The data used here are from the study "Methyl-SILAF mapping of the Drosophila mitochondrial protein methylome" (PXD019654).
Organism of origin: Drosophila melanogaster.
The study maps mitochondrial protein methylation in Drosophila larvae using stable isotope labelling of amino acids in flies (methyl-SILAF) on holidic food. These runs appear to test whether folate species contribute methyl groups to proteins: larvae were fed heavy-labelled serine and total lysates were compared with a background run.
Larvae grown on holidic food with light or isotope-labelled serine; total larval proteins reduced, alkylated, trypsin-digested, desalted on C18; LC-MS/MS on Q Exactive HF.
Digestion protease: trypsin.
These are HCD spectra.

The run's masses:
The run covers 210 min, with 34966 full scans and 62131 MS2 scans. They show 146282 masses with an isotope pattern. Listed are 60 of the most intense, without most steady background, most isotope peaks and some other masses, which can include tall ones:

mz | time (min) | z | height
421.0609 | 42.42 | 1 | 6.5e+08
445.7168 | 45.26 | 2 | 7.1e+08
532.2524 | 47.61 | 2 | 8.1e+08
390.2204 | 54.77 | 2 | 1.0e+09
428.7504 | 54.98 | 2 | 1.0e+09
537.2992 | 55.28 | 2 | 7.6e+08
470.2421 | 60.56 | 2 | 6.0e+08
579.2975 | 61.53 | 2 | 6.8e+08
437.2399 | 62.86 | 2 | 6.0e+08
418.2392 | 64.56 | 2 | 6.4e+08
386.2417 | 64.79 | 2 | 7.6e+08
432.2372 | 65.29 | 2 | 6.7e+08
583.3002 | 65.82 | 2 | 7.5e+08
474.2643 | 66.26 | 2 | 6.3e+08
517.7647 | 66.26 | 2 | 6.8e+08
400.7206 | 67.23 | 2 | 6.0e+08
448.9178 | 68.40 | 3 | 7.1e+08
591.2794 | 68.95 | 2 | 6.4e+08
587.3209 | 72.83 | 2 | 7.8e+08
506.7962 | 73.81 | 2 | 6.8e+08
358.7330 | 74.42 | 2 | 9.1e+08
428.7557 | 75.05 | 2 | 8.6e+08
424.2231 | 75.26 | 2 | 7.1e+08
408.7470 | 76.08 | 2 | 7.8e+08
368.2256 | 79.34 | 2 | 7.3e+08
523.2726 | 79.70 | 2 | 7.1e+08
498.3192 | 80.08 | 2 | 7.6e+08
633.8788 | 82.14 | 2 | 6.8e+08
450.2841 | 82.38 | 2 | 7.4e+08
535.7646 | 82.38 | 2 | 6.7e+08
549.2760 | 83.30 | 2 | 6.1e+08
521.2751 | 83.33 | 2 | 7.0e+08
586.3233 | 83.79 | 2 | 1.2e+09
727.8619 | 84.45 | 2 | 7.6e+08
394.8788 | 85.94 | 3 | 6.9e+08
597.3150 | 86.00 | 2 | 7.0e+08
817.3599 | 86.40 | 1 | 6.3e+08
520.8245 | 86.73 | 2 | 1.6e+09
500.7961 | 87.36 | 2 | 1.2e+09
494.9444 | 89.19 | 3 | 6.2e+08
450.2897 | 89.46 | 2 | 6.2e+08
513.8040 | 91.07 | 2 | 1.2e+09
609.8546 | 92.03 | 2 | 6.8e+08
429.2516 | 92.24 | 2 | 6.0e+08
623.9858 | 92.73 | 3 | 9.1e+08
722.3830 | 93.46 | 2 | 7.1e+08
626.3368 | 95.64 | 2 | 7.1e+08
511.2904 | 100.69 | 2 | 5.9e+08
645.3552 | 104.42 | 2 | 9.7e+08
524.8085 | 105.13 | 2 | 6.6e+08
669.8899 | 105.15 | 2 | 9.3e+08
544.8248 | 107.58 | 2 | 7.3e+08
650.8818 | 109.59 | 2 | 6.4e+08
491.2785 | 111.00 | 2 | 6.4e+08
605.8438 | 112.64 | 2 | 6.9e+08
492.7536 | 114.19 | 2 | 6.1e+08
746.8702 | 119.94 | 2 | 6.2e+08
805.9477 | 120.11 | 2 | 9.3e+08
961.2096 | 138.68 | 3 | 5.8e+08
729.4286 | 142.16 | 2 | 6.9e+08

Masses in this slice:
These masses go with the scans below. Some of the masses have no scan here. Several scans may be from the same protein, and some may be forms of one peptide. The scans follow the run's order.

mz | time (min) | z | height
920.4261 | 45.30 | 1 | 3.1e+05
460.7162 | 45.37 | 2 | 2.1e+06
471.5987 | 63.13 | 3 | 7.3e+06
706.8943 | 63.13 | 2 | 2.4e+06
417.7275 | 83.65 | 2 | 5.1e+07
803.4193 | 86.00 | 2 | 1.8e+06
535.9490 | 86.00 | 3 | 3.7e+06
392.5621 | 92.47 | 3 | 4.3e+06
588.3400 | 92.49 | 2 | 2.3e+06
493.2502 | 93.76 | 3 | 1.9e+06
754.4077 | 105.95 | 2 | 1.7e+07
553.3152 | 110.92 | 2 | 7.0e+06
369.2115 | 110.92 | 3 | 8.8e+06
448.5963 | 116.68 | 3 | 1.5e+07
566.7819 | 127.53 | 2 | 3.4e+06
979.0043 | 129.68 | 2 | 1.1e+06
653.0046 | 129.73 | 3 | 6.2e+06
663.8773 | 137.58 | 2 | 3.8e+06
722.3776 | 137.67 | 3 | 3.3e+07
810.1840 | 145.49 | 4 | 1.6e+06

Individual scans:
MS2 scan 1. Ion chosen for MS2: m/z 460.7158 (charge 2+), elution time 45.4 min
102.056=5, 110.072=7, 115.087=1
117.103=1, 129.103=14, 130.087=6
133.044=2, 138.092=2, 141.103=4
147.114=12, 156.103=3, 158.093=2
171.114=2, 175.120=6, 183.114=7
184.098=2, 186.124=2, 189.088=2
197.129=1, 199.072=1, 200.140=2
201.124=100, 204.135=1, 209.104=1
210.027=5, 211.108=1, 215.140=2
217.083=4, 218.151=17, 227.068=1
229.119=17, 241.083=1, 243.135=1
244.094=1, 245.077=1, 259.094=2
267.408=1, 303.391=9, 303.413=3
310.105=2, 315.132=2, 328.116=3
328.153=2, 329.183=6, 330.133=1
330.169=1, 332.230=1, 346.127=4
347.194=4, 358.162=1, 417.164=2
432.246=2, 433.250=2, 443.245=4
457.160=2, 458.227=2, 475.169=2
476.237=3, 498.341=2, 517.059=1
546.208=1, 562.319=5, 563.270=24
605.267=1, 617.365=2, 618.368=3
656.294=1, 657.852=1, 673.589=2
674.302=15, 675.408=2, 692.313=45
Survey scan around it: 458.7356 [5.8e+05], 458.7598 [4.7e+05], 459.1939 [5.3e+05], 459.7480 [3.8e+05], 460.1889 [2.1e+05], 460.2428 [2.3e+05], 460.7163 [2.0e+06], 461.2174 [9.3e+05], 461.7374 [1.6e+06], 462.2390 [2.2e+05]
Peptide call: DLESEEAK
Match probability: 0.99
Ion assignments:
147.114 y1
218.151 y2
347.194 y3
476.237 y4
563.270 y5
692.313 y6
229.119 b2
358.162 b3
129.103 y1-H2O
130.087 y1-NH3
200.140 y2-H2O
329.183 y3-H2O
458.227 y4-H2O
674.302 y6-H2O
211.108 b2-H2O
201.124 a2
330.169 a3
189.088 int(ES-CO)
199.072 int(ES-H2O)
215.140 int(LE-CO)
217.083 int(ES)
241.083 int(EE-H2O)
243.135 int(LE)
259.094 int(EE)
328.116 int(ESE-H2O)
330.133 int(EEA)
346.127 int(ESE)
417.164 int(SEEA)
475.169 int(ESEE)
102.056 immonium E

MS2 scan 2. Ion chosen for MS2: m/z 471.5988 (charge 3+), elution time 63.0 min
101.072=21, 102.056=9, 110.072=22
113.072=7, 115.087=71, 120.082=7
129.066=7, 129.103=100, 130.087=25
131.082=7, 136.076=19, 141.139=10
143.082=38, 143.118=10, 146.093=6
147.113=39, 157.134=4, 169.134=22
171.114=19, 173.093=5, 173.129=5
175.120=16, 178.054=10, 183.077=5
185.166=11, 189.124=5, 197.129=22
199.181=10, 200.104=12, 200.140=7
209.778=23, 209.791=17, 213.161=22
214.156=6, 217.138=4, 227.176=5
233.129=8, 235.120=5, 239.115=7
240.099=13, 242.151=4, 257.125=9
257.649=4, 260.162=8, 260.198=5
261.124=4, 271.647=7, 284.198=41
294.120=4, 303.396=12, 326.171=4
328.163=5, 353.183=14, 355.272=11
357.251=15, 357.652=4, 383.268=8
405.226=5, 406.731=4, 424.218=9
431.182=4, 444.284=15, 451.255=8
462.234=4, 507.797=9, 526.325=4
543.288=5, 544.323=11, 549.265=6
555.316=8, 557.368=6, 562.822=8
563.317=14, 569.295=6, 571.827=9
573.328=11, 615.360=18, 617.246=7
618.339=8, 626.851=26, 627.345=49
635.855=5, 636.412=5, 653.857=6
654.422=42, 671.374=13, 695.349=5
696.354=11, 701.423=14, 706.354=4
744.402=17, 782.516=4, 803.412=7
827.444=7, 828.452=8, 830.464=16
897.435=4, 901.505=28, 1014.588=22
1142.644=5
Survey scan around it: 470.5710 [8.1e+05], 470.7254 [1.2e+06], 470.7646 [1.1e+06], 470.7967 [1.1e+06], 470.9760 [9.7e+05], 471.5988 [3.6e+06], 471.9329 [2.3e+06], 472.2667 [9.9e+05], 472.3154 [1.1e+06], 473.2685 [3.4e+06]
Peptide call: AAQQLAEKESPIK
Match probability: 0.99
Ion assignments:
147.113 y1
260.198 y2
357.251 y3
444.284 y4
573.328 y5
701.423 y6
830.464 y7
901.505 y8
451.255 y8(2+)
1014.588 y9
507.797 y9(2+)
1142.644 y10
571.827 y10(2+)
635.855 y11(2+)
671.374 y12(2+)
143.082 b2
129.103 y1-H2O
130.087 y1-NH3
555.316 y5-H2O
406.731 y7-H2O(2+)
562.822 y10-H2O(2+)
563.317 y10-NH3(2+)
626.851 y11-H2O(2+)
627.345 y11-NH3(2+)
115.087 a2
328.163 int(AQQ)
101.072 immonium Q
102.056 immonium E

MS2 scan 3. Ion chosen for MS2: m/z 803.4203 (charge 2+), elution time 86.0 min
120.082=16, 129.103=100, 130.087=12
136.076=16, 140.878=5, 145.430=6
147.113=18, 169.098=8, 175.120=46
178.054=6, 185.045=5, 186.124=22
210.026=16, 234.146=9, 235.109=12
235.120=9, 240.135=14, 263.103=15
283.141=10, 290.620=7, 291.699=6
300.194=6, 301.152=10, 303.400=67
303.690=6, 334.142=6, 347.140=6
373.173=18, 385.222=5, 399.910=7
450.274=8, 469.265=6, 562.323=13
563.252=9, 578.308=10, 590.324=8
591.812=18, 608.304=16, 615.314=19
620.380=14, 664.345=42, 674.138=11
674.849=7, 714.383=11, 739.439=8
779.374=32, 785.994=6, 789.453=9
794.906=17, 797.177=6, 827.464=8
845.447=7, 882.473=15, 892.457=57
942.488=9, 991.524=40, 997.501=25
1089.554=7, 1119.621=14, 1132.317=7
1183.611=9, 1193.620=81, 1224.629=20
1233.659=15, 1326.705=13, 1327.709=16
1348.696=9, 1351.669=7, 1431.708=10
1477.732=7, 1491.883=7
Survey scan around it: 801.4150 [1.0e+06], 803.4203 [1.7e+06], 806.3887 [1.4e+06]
Peptide call: KEDNKVIDFNLDR
Match probability: 0.99
Ion assignments:
175.120 y1
664.345 y5
779.374 y6
892.457 y7
991.524 y8
1119.621 y9
1233.659 y10
1348.696 y11
674.849 y11(2+)
1477.732 y12
373.173 b3
615.314 b5
714.383 b6
827.464 b7
942.488 b8
1089.554 b9
1431.708 b12
385.222 y3-H2O
240.135 b2-H2O
794.906 precursor-NH3(2+)
120.082 immonium F

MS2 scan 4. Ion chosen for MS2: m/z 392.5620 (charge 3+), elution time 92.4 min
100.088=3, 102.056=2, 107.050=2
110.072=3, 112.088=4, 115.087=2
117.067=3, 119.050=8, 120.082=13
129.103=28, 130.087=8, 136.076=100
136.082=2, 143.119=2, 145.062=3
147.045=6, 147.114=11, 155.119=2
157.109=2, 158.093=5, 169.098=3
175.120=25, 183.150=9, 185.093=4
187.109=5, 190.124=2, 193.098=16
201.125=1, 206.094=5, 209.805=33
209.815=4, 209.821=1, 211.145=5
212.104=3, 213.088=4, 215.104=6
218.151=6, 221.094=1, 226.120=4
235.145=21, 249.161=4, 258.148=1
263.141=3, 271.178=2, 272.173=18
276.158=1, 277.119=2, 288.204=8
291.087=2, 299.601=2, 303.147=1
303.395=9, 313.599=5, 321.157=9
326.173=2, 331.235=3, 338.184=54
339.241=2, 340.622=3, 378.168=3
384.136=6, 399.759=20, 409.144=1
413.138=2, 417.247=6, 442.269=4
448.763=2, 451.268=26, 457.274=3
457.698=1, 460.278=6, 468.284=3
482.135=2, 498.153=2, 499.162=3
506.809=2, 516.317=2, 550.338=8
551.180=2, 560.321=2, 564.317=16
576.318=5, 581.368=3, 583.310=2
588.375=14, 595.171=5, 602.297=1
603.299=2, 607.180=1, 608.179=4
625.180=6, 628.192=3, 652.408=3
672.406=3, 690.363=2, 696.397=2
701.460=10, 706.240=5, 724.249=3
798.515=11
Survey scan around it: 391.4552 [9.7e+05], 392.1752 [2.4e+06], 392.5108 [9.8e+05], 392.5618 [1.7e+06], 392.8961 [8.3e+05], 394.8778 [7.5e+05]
Peptide call: YVDPLKEIAK
Match probability: 0.99
Ion assignments:
147.114 y1
218.151 y2
331.235 y3
460.278 y4
588.375 y5
701.460 y6
798.515 y7
399.759 y7(2+)
457.274 y8(2+)
506.809 y9(2+)
263.141 b2
378.168 b3
129.103 y1-H2O
130.087 y1-NH3
201.125 y2-NH3
442.269 y4-H2O
448.763 y8-NH3(2+)
235.145 a2
326.173 int(DPL)
339.241 int(PLK)
468.284 int(PLKE)
581.368 int(PLKEI)
652.408 int(PLKEIA)
102.056 immonium E
136.076 immonium Y

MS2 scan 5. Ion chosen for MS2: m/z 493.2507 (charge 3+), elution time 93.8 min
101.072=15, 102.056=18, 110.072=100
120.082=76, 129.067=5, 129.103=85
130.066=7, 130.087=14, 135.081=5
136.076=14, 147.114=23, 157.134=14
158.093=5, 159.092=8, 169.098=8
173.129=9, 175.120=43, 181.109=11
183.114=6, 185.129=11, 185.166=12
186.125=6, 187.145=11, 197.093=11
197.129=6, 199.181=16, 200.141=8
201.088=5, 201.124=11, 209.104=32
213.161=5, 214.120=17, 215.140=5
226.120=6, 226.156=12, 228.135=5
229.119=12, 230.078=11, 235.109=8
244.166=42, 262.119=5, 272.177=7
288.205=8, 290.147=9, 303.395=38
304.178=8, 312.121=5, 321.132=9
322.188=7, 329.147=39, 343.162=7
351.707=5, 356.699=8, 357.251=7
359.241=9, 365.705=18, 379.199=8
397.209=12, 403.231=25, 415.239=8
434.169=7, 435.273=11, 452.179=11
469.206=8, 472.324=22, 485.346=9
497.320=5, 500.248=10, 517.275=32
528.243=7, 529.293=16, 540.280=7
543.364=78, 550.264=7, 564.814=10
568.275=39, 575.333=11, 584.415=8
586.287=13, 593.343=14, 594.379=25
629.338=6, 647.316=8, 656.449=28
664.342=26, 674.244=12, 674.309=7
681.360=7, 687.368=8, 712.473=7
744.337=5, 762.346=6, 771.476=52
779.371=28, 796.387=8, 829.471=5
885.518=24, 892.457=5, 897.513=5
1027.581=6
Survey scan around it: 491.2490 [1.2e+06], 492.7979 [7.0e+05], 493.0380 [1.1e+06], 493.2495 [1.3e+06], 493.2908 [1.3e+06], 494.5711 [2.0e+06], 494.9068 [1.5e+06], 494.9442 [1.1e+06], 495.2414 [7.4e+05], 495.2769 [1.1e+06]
Relative to scan 3, this peptide measures about 128.10 Da lighter. Recurring here: scan 3's y1, y5, y6 and y7. Moved by the same mass: that scan's b6 to 586.287 (b5 here).
Peptide call: EDNKVIDFNLDR
Match probability: 0.99
Ion assignments:
175.120 y1
290.147 y2
403.231 y3
517.275 y4
664.342 y5
779.371 y6
892.457 y7
586.287 b5
158.093 y1-NH3
500.248 y4-NH3
647.316 y5-NH3
762.346 y6-NH3
469.206 b4-H2O
235.109 b4-H2O(2+)
568.275 b5-H2O
681.360 b6-H2O
796.387 b7-H2O
102.056 a1
343.162 int(NLD)
120.082 immonium F
Probable second peptide in the scan: HAILASHVLDAEQVKLPK (4+), giving y1 147.114, b2 209.104, y2 244.166, b3 322.188, y3 357.251, b4 435.273, y4 485.346, y5 584.415, b6 593.343, y6 712.473, b8 829.471, y9 1027.581

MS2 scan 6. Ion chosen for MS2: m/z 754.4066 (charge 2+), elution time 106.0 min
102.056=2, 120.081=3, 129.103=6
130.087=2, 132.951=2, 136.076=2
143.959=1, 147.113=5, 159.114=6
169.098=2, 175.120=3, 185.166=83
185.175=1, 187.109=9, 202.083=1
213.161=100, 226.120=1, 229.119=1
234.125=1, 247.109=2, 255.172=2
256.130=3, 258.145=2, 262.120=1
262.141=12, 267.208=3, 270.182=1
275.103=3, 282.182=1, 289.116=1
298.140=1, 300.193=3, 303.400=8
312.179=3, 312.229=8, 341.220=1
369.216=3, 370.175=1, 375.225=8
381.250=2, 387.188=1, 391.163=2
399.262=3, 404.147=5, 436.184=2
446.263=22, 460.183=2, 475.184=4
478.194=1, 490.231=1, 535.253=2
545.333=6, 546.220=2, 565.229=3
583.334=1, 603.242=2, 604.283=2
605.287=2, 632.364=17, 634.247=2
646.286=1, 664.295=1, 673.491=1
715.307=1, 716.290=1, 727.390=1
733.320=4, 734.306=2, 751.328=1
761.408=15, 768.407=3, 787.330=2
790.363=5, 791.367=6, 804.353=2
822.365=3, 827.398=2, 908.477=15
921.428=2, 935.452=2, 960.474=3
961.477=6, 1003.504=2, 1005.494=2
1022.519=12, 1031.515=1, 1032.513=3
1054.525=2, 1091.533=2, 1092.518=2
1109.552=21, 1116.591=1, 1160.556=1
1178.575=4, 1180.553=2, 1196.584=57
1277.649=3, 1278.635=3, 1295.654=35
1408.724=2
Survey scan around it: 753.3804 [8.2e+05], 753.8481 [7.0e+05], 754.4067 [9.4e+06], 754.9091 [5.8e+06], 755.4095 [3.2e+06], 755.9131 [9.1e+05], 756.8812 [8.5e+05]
Peptide call: VLVSSNFESVALDK
Match probability: 0.99
Ion assignments:
147.113 y1
262.141 y2
375.225 y3
446.263 y4
545.333 y5
632.364 y6
761.408 y7
908.477 y8
1022.519 y9
1109.552 y10
1196.584 y11
1295.654 y12
213.161 b2
312.229 b3
399.262 b4
129.103 y1-H2O
130.087 y1-NH3
1005.494 y9-NH3
1091.533 y10-H2O
1092.518 y10-NH3
1178.575 y11-H2O
1277.649 y12-H2O
1278.635 y12-NH3
381.250 b4-H2O
185.166 a2
159.114 int(VS-CO)
169.098 int(VS-H2O)
187.109 int(VS)
202.083 int(SN)
229.119 int(LD)
234.125 int(NF-CO)
258.145 int(SVA)
262.120 int(NF)
282.182 int(LVS-H2O)
289.116 int(SSN)
300.193 int(LVS)
387.188 int(ESVA)
391.163 int(NFE)
436.184 int(SSNF)
478.194 int(SNFE)
102.056 immonium E
120.081 immonium F
Probable second peptide in the scan: GVLALNLEDGTLHR (2+), giving y1 175.120, b3 270.182, y2 312.179, b4 341.220, y5 583.334, y7 827.398

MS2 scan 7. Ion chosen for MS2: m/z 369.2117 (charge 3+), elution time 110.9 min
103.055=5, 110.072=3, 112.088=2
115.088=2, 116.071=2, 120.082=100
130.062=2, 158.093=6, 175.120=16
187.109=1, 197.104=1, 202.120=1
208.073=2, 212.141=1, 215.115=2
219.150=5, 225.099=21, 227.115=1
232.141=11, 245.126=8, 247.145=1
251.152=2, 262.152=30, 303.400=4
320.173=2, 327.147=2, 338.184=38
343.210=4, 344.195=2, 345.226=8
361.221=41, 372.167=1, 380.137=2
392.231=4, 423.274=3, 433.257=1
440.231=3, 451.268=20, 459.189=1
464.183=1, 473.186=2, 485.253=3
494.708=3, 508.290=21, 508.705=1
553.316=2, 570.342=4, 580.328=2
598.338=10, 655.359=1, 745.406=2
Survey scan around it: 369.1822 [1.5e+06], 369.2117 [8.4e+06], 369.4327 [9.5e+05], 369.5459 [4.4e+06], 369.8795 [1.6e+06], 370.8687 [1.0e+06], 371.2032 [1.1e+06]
Peptide call: SHLLFFVSR
Match probability: 0.99
Ion assignments:
175.120 y1
262.152 y2
361.221 y3
508.290 y4
655.359 y5
225.099 b2
338.184 b3
451.268 b4
598.338 b5
745.406 b6
158.093 y1-NH3
245.126 y2-NH3
343.210 y3-H2O
344.195 y3-NH3
320.173 b3-H2O
433.257 b4-H2O
580.328 b5-H2O
197.104 a2
423.274 a4
570.342 a5
553.316 precursor(2+)
187.109 int(VS)
219.150 int(FV-CO)
247.145 int(FV)
251.152 int(HL)
110.072 immonium H
112.088 immonium R-NH3
120.082 immonium F

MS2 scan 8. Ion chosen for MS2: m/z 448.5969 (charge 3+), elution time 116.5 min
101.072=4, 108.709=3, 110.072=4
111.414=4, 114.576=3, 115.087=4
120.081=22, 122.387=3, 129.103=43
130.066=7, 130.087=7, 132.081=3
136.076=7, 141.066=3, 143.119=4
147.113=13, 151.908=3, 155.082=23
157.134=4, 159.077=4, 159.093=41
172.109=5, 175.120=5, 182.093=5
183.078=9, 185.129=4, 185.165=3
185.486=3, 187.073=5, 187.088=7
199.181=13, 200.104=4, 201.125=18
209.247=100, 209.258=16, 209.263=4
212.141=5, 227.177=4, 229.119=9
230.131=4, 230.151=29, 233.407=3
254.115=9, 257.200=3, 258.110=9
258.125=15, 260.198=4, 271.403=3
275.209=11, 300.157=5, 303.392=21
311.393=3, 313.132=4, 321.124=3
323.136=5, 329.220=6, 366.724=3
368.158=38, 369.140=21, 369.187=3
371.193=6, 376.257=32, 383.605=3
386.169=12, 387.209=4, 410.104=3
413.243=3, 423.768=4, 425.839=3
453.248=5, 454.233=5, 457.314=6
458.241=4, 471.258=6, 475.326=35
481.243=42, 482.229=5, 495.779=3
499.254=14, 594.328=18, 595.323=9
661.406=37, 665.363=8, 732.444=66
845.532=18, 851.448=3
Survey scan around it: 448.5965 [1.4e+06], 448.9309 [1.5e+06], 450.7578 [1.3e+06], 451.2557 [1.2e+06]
Peptide call: QAADIIAWVTKK
Match probability: 0.99
Ion assignments:
147.113 y1
275.209 y2
376.257 y3
475.326 y4
661.406 y5
732.444 y6
366.724 y6(2+)
845.532 y7
200.104 b2
386.169 b4
499.254 b5
129.103 y1-H2O
130.087 y1-NH3
257.200 y2-H2O
457.314 y4-H2O
182.093 b2-H2O
183.078 b2-NH3
254.115 b3-NH3
368.158 b4-H2O
369.140 b4-NH3
481.243 b5-H2O
482.229 b5-NH3
594.328 b6-H2O
665.363 b7-H2O
851.448 b8-H2O
101.072 a1
172.109 a2
471.258 a5
157.134 int(IA-CO)
159.077 int(AD-CO)
185.129 int(IA)
187.073 int(AD)
199.181 int(II-CO)
201.125 int(VT)
212.141 int(TK-H2O)
227.177 int(II)
229.119 int(DI)
230.131 int(AW-CO)
230.151 int(TK)
258.110 int(AAD)
258.125 int(AW)
300.157 int(ADI)
329.220 int(VTK)
371.193 int(AADI)
413.243 int(ADII)
458.241 int(AWVT)
159.093 immonium W

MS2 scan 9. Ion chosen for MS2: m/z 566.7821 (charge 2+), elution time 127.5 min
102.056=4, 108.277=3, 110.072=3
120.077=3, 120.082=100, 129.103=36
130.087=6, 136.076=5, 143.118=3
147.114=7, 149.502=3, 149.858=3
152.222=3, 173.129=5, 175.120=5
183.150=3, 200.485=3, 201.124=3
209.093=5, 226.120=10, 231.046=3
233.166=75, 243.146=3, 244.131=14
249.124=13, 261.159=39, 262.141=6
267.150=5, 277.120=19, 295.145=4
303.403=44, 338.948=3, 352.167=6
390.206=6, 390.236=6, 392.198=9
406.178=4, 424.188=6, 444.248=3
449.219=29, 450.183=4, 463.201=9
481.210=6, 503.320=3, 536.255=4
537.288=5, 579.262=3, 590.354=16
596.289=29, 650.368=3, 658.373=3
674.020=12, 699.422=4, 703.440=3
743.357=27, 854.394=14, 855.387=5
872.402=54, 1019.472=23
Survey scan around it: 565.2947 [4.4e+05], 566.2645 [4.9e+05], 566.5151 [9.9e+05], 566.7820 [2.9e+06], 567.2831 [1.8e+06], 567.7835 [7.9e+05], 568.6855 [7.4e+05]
Peptide call: IFEFFGMNK
Match probability: 0.99
Ion assignments:
147.114 y1
392.198 y3
449.219 y4
596.289 y5
743.357 y6
1019.472 y8
261.159 b2
390.206 b3
872.402 b7
129.103 y1-H2O
130.087 y1-NH3
243.146 y2-H2O
244.131 y2-NH3
579.262 y5-NH3
854.394 b7-H2O
233.166 a2
249.124 int(FE-CO)
267.150 int(FF-CO)
277.120 int(FE)
295.145 int(FF)
352.167 int(FFG)
406.178 int(FEF-H2O)
424.188 int(FEF)
450.183 int(FGMN)
481.210 int(EFFG)
102.056 immonium E
120.082 immonium F

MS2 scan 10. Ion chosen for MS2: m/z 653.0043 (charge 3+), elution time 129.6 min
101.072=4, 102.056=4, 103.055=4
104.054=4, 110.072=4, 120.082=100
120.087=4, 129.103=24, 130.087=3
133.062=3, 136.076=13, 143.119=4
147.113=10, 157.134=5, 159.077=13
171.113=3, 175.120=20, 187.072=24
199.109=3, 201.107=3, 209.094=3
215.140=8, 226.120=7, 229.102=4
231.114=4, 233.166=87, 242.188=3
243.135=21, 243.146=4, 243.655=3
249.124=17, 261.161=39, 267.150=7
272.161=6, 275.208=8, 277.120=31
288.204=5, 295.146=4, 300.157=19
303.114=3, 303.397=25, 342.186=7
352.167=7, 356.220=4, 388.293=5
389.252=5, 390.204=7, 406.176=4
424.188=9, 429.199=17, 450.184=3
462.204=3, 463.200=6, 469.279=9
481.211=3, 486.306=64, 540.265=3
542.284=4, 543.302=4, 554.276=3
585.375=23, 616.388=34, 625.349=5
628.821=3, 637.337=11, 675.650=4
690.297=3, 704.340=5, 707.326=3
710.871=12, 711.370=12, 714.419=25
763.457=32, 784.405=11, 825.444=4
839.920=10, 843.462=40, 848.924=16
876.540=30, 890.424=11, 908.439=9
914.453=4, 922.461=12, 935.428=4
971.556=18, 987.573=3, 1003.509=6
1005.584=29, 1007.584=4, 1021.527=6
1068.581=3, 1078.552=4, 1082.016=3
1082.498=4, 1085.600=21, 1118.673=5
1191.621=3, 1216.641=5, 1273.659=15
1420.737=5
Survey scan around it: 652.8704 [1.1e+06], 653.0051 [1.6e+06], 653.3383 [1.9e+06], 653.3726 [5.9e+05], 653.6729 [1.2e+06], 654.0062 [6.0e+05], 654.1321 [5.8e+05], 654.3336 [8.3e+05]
Compared with scan 9, the neutral mass is about 824.44 Da heavier. Recurring here: scan 9's b2 and b3. Moved by the same mass: that scan's y1 to 971.556 (y8 here), y3 to 1216.641 (y10 here), y4 to 1273.659 (y11 here), y5 to 1420.737 (y12 here).
Peptide call: IFEFFGMNKEEVPTIR
Match probability: 0.99
Ion assignments:
175.120 y1
288.204 y2
389.252 y3
486.306 y4
243.655 y4(2+)
585.375 y5
714.419 y6
843.462 y7
971.556 y8
1085.600 y9
543.302 y9(2+)
1216.641 y10
1273.659 y11
637.337 y11(2+)
1420.737 y12
710.871 y12(2+)
784.405 y13(2+)
848.924 y14(2+)
922.461 y15(2+)
261.161 b2
390.204 b3
469.279 y4-NH3
825.444 y7-H2O
1068.581 y9-NH3
628.821 y11-NH3(2+)
839.920 y14-H2O(2+)
233.166 a2
171.113 int(PT-CO)
199.109 int(PT)
215.140 int(TI)
243.146 int(NK)
249.124 int(FE-CO)
267.150 int(FF-CO)
277.120 int(FE)
295.146 int(FF)
303.114 int(GMN)
352.167 int(FFG)
406.176 int(FEF-H2O)
424.188 int(FEF)
450.184 int(FGMN)
481.211 int(EFFG)
102.056 immonium E
104.054 immonium M
120.082 immonium F
711.370 y12(2+)+i
Probable second peptide in the scan: DALELFPMLKK (2+), giving y1 147.113, b2 187.072, y2 275.208, b3 300.157, y3 388.293, b4 429.199, b5 542.284, y5 616.388, y6 763.457, y7 876.540, y8 1005.584, y9 1118.673

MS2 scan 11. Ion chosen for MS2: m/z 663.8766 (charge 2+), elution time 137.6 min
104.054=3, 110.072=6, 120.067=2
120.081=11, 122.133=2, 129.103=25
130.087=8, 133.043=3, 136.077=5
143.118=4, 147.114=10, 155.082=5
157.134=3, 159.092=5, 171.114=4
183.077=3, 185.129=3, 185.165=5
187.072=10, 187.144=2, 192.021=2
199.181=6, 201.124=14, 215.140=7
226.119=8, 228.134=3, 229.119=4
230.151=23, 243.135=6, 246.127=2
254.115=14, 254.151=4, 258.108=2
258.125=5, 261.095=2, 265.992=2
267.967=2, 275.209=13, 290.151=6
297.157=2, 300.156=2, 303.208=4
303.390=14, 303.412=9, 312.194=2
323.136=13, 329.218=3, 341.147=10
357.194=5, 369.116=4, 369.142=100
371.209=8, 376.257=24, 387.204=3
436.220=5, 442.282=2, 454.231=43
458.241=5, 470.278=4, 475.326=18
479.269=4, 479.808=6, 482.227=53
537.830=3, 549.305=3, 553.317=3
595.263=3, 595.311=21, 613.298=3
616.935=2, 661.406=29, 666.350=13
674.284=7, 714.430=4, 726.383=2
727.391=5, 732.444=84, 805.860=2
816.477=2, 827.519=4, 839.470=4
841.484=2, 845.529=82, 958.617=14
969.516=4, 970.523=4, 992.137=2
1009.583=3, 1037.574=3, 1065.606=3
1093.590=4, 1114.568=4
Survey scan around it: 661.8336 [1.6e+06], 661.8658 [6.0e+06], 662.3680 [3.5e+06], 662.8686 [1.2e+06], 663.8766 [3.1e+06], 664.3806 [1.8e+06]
Against scan 8, the neutral mass is about 17.03 Da lighter. Recurring here: that scan's y1, y2, y3, y4, y5, y6 and y7. Shifted by that mass: that scan's b2 to 183.077, b4 to 369.142, b5 to 482.227.
Peptide call: [Gln->pyro-Glu]-QAADIIAWVTKK
Match probability: 0.99
Ion assignments:
147.114 y1
275.209 y2
376.257 y3
475.326 y4
661.406 y5
732.444 y6
845.529 y7
958.617 y8
479.808 y8(2+)
183.077 b2
254.115 b3
369.142 b4
482.227 b5
595.311 b6
666.350 b7
129.103 y1-H2O
130.087 y1-NH3
714.430 y6-H2O
827.519 y7-H2O
155.082 a2
226.119 a3
341.147 a4
454.231 a5
157.134 int(IA-CO)
185.129 int(IA)
187.072 int(AD)
201.124 int(VT)
229.119 int(DI)
230.151 int(TK)
258.108 int(AAD)
258.125 int(AW)
300.156 int(ADI)
329.218 int(VTK)
357.194 int(AWV)
371.209 int(IAW)
387.204 int(WVT)
458.241 int(AWVT)
470.278 int(IAWV)
159.092 immonium W

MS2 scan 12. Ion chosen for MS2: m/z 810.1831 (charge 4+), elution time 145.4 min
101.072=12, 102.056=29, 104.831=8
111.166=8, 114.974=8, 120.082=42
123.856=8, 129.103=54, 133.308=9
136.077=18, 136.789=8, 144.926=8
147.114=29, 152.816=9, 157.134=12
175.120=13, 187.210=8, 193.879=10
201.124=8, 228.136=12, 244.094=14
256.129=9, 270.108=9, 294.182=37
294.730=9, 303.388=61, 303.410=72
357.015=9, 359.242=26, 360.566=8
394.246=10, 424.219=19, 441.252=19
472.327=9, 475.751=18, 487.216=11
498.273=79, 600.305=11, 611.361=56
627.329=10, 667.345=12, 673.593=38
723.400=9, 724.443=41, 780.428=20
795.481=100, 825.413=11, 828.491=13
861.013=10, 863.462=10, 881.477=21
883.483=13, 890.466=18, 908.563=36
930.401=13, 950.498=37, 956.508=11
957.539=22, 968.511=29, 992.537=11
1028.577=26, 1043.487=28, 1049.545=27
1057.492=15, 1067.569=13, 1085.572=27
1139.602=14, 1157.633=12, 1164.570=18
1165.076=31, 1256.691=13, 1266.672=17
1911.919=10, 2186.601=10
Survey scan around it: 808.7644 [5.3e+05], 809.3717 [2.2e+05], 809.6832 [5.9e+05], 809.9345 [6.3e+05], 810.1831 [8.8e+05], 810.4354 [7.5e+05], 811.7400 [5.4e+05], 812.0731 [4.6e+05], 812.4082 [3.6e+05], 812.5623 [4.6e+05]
Peptide call: TGPPAKDLTSVADAEQFLKDNEIAIIGFFK at M+2
Match probability: 0.98
Ion assignments:
147.114 y1
294.182 y2
441.252 y3
498.273 y4
611.361 y5
724.443 y6
795.481 y7
908.563 y8
1266.672 y11
956.508 y16(2+)
1049.545 y18(2+)
256.129 b3
424.219 b5
667.345 b7
780.428 b8
881.477 b9
968.511 b10
1067.569 b11
627.329 b13(2+)
1164.570 b22(2+)
129.103 y1-H2O
883.483 y15-NH3(2+)
863.462 b9-H2O
950.498 b10-H2O
475.751 b10-H2O(2+)
228.136 a3
244.094 int(NE)
394.246 int(PPAK)
487.216 int(KDNE)
101.072 immonium Q
102.056 immonium E
120.082 immonium F
1165.076 b22(2+)+i

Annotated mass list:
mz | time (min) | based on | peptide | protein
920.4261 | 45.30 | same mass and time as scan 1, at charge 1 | DLESEEAK | Pdi
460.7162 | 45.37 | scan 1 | DLESEEAK | Pdi
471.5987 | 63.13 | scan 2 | AAQQLAEKESPIK | Pdi
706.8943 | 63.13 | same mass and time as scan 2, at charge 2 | AAQQLAEKESPIK | Pdi
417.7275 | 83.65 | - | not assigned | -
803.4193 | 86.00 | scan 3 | KEDNKVIDFNLDR | Pdi
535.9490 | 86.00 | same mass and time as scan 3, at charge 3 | KEDNKVIDFNLDR | Pdi
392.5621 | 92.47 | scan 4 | YVDPLKEIAK | Pdi
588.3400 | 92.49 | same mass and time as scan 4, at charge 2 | YVDPLKEIAK | Pdi
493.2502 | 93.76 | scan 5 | EDNKVIDFNLDR | Pdi
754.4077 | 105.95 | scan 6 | VLVSSNFESVALDK | Pdi
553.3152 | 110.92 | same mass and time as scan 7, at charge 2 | SHLLFFVSR | Pdi
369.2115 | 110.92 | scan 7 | SHLLFFVSR | Pdi
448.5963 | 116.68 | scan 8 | QAADIIAWVTKK | Pdi
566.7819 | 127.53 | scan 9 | IFEFFGMNK | Pdi
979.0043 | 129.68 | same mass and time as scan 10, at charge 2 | IFEFFGMNKEEVPTIR | Pdi
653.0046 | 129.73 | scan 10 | IFEFFGMNKEEVPTIR | Pdi
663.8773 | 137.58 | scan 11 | [Gln->pyro-Glu]-QAADIIAWVTKK | Pdi
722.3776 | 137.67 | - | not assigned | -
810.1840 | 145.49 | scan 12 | TGPPAKDLTSVADAEQFLKDNEIAIIGFFK at M+2 | Pdi

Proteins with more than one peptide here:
- Scans 1, 2, 3, 4, 5, 6, 7, 8, 9, 10, 11 and 12: 11 peptides of Protein disulfide-isomerase (Pdi, P54399). These scans cover residues 69-81, 121-170, 255-263, 271-280, 301-316, 371-384 and 448-460 of its 496 residues.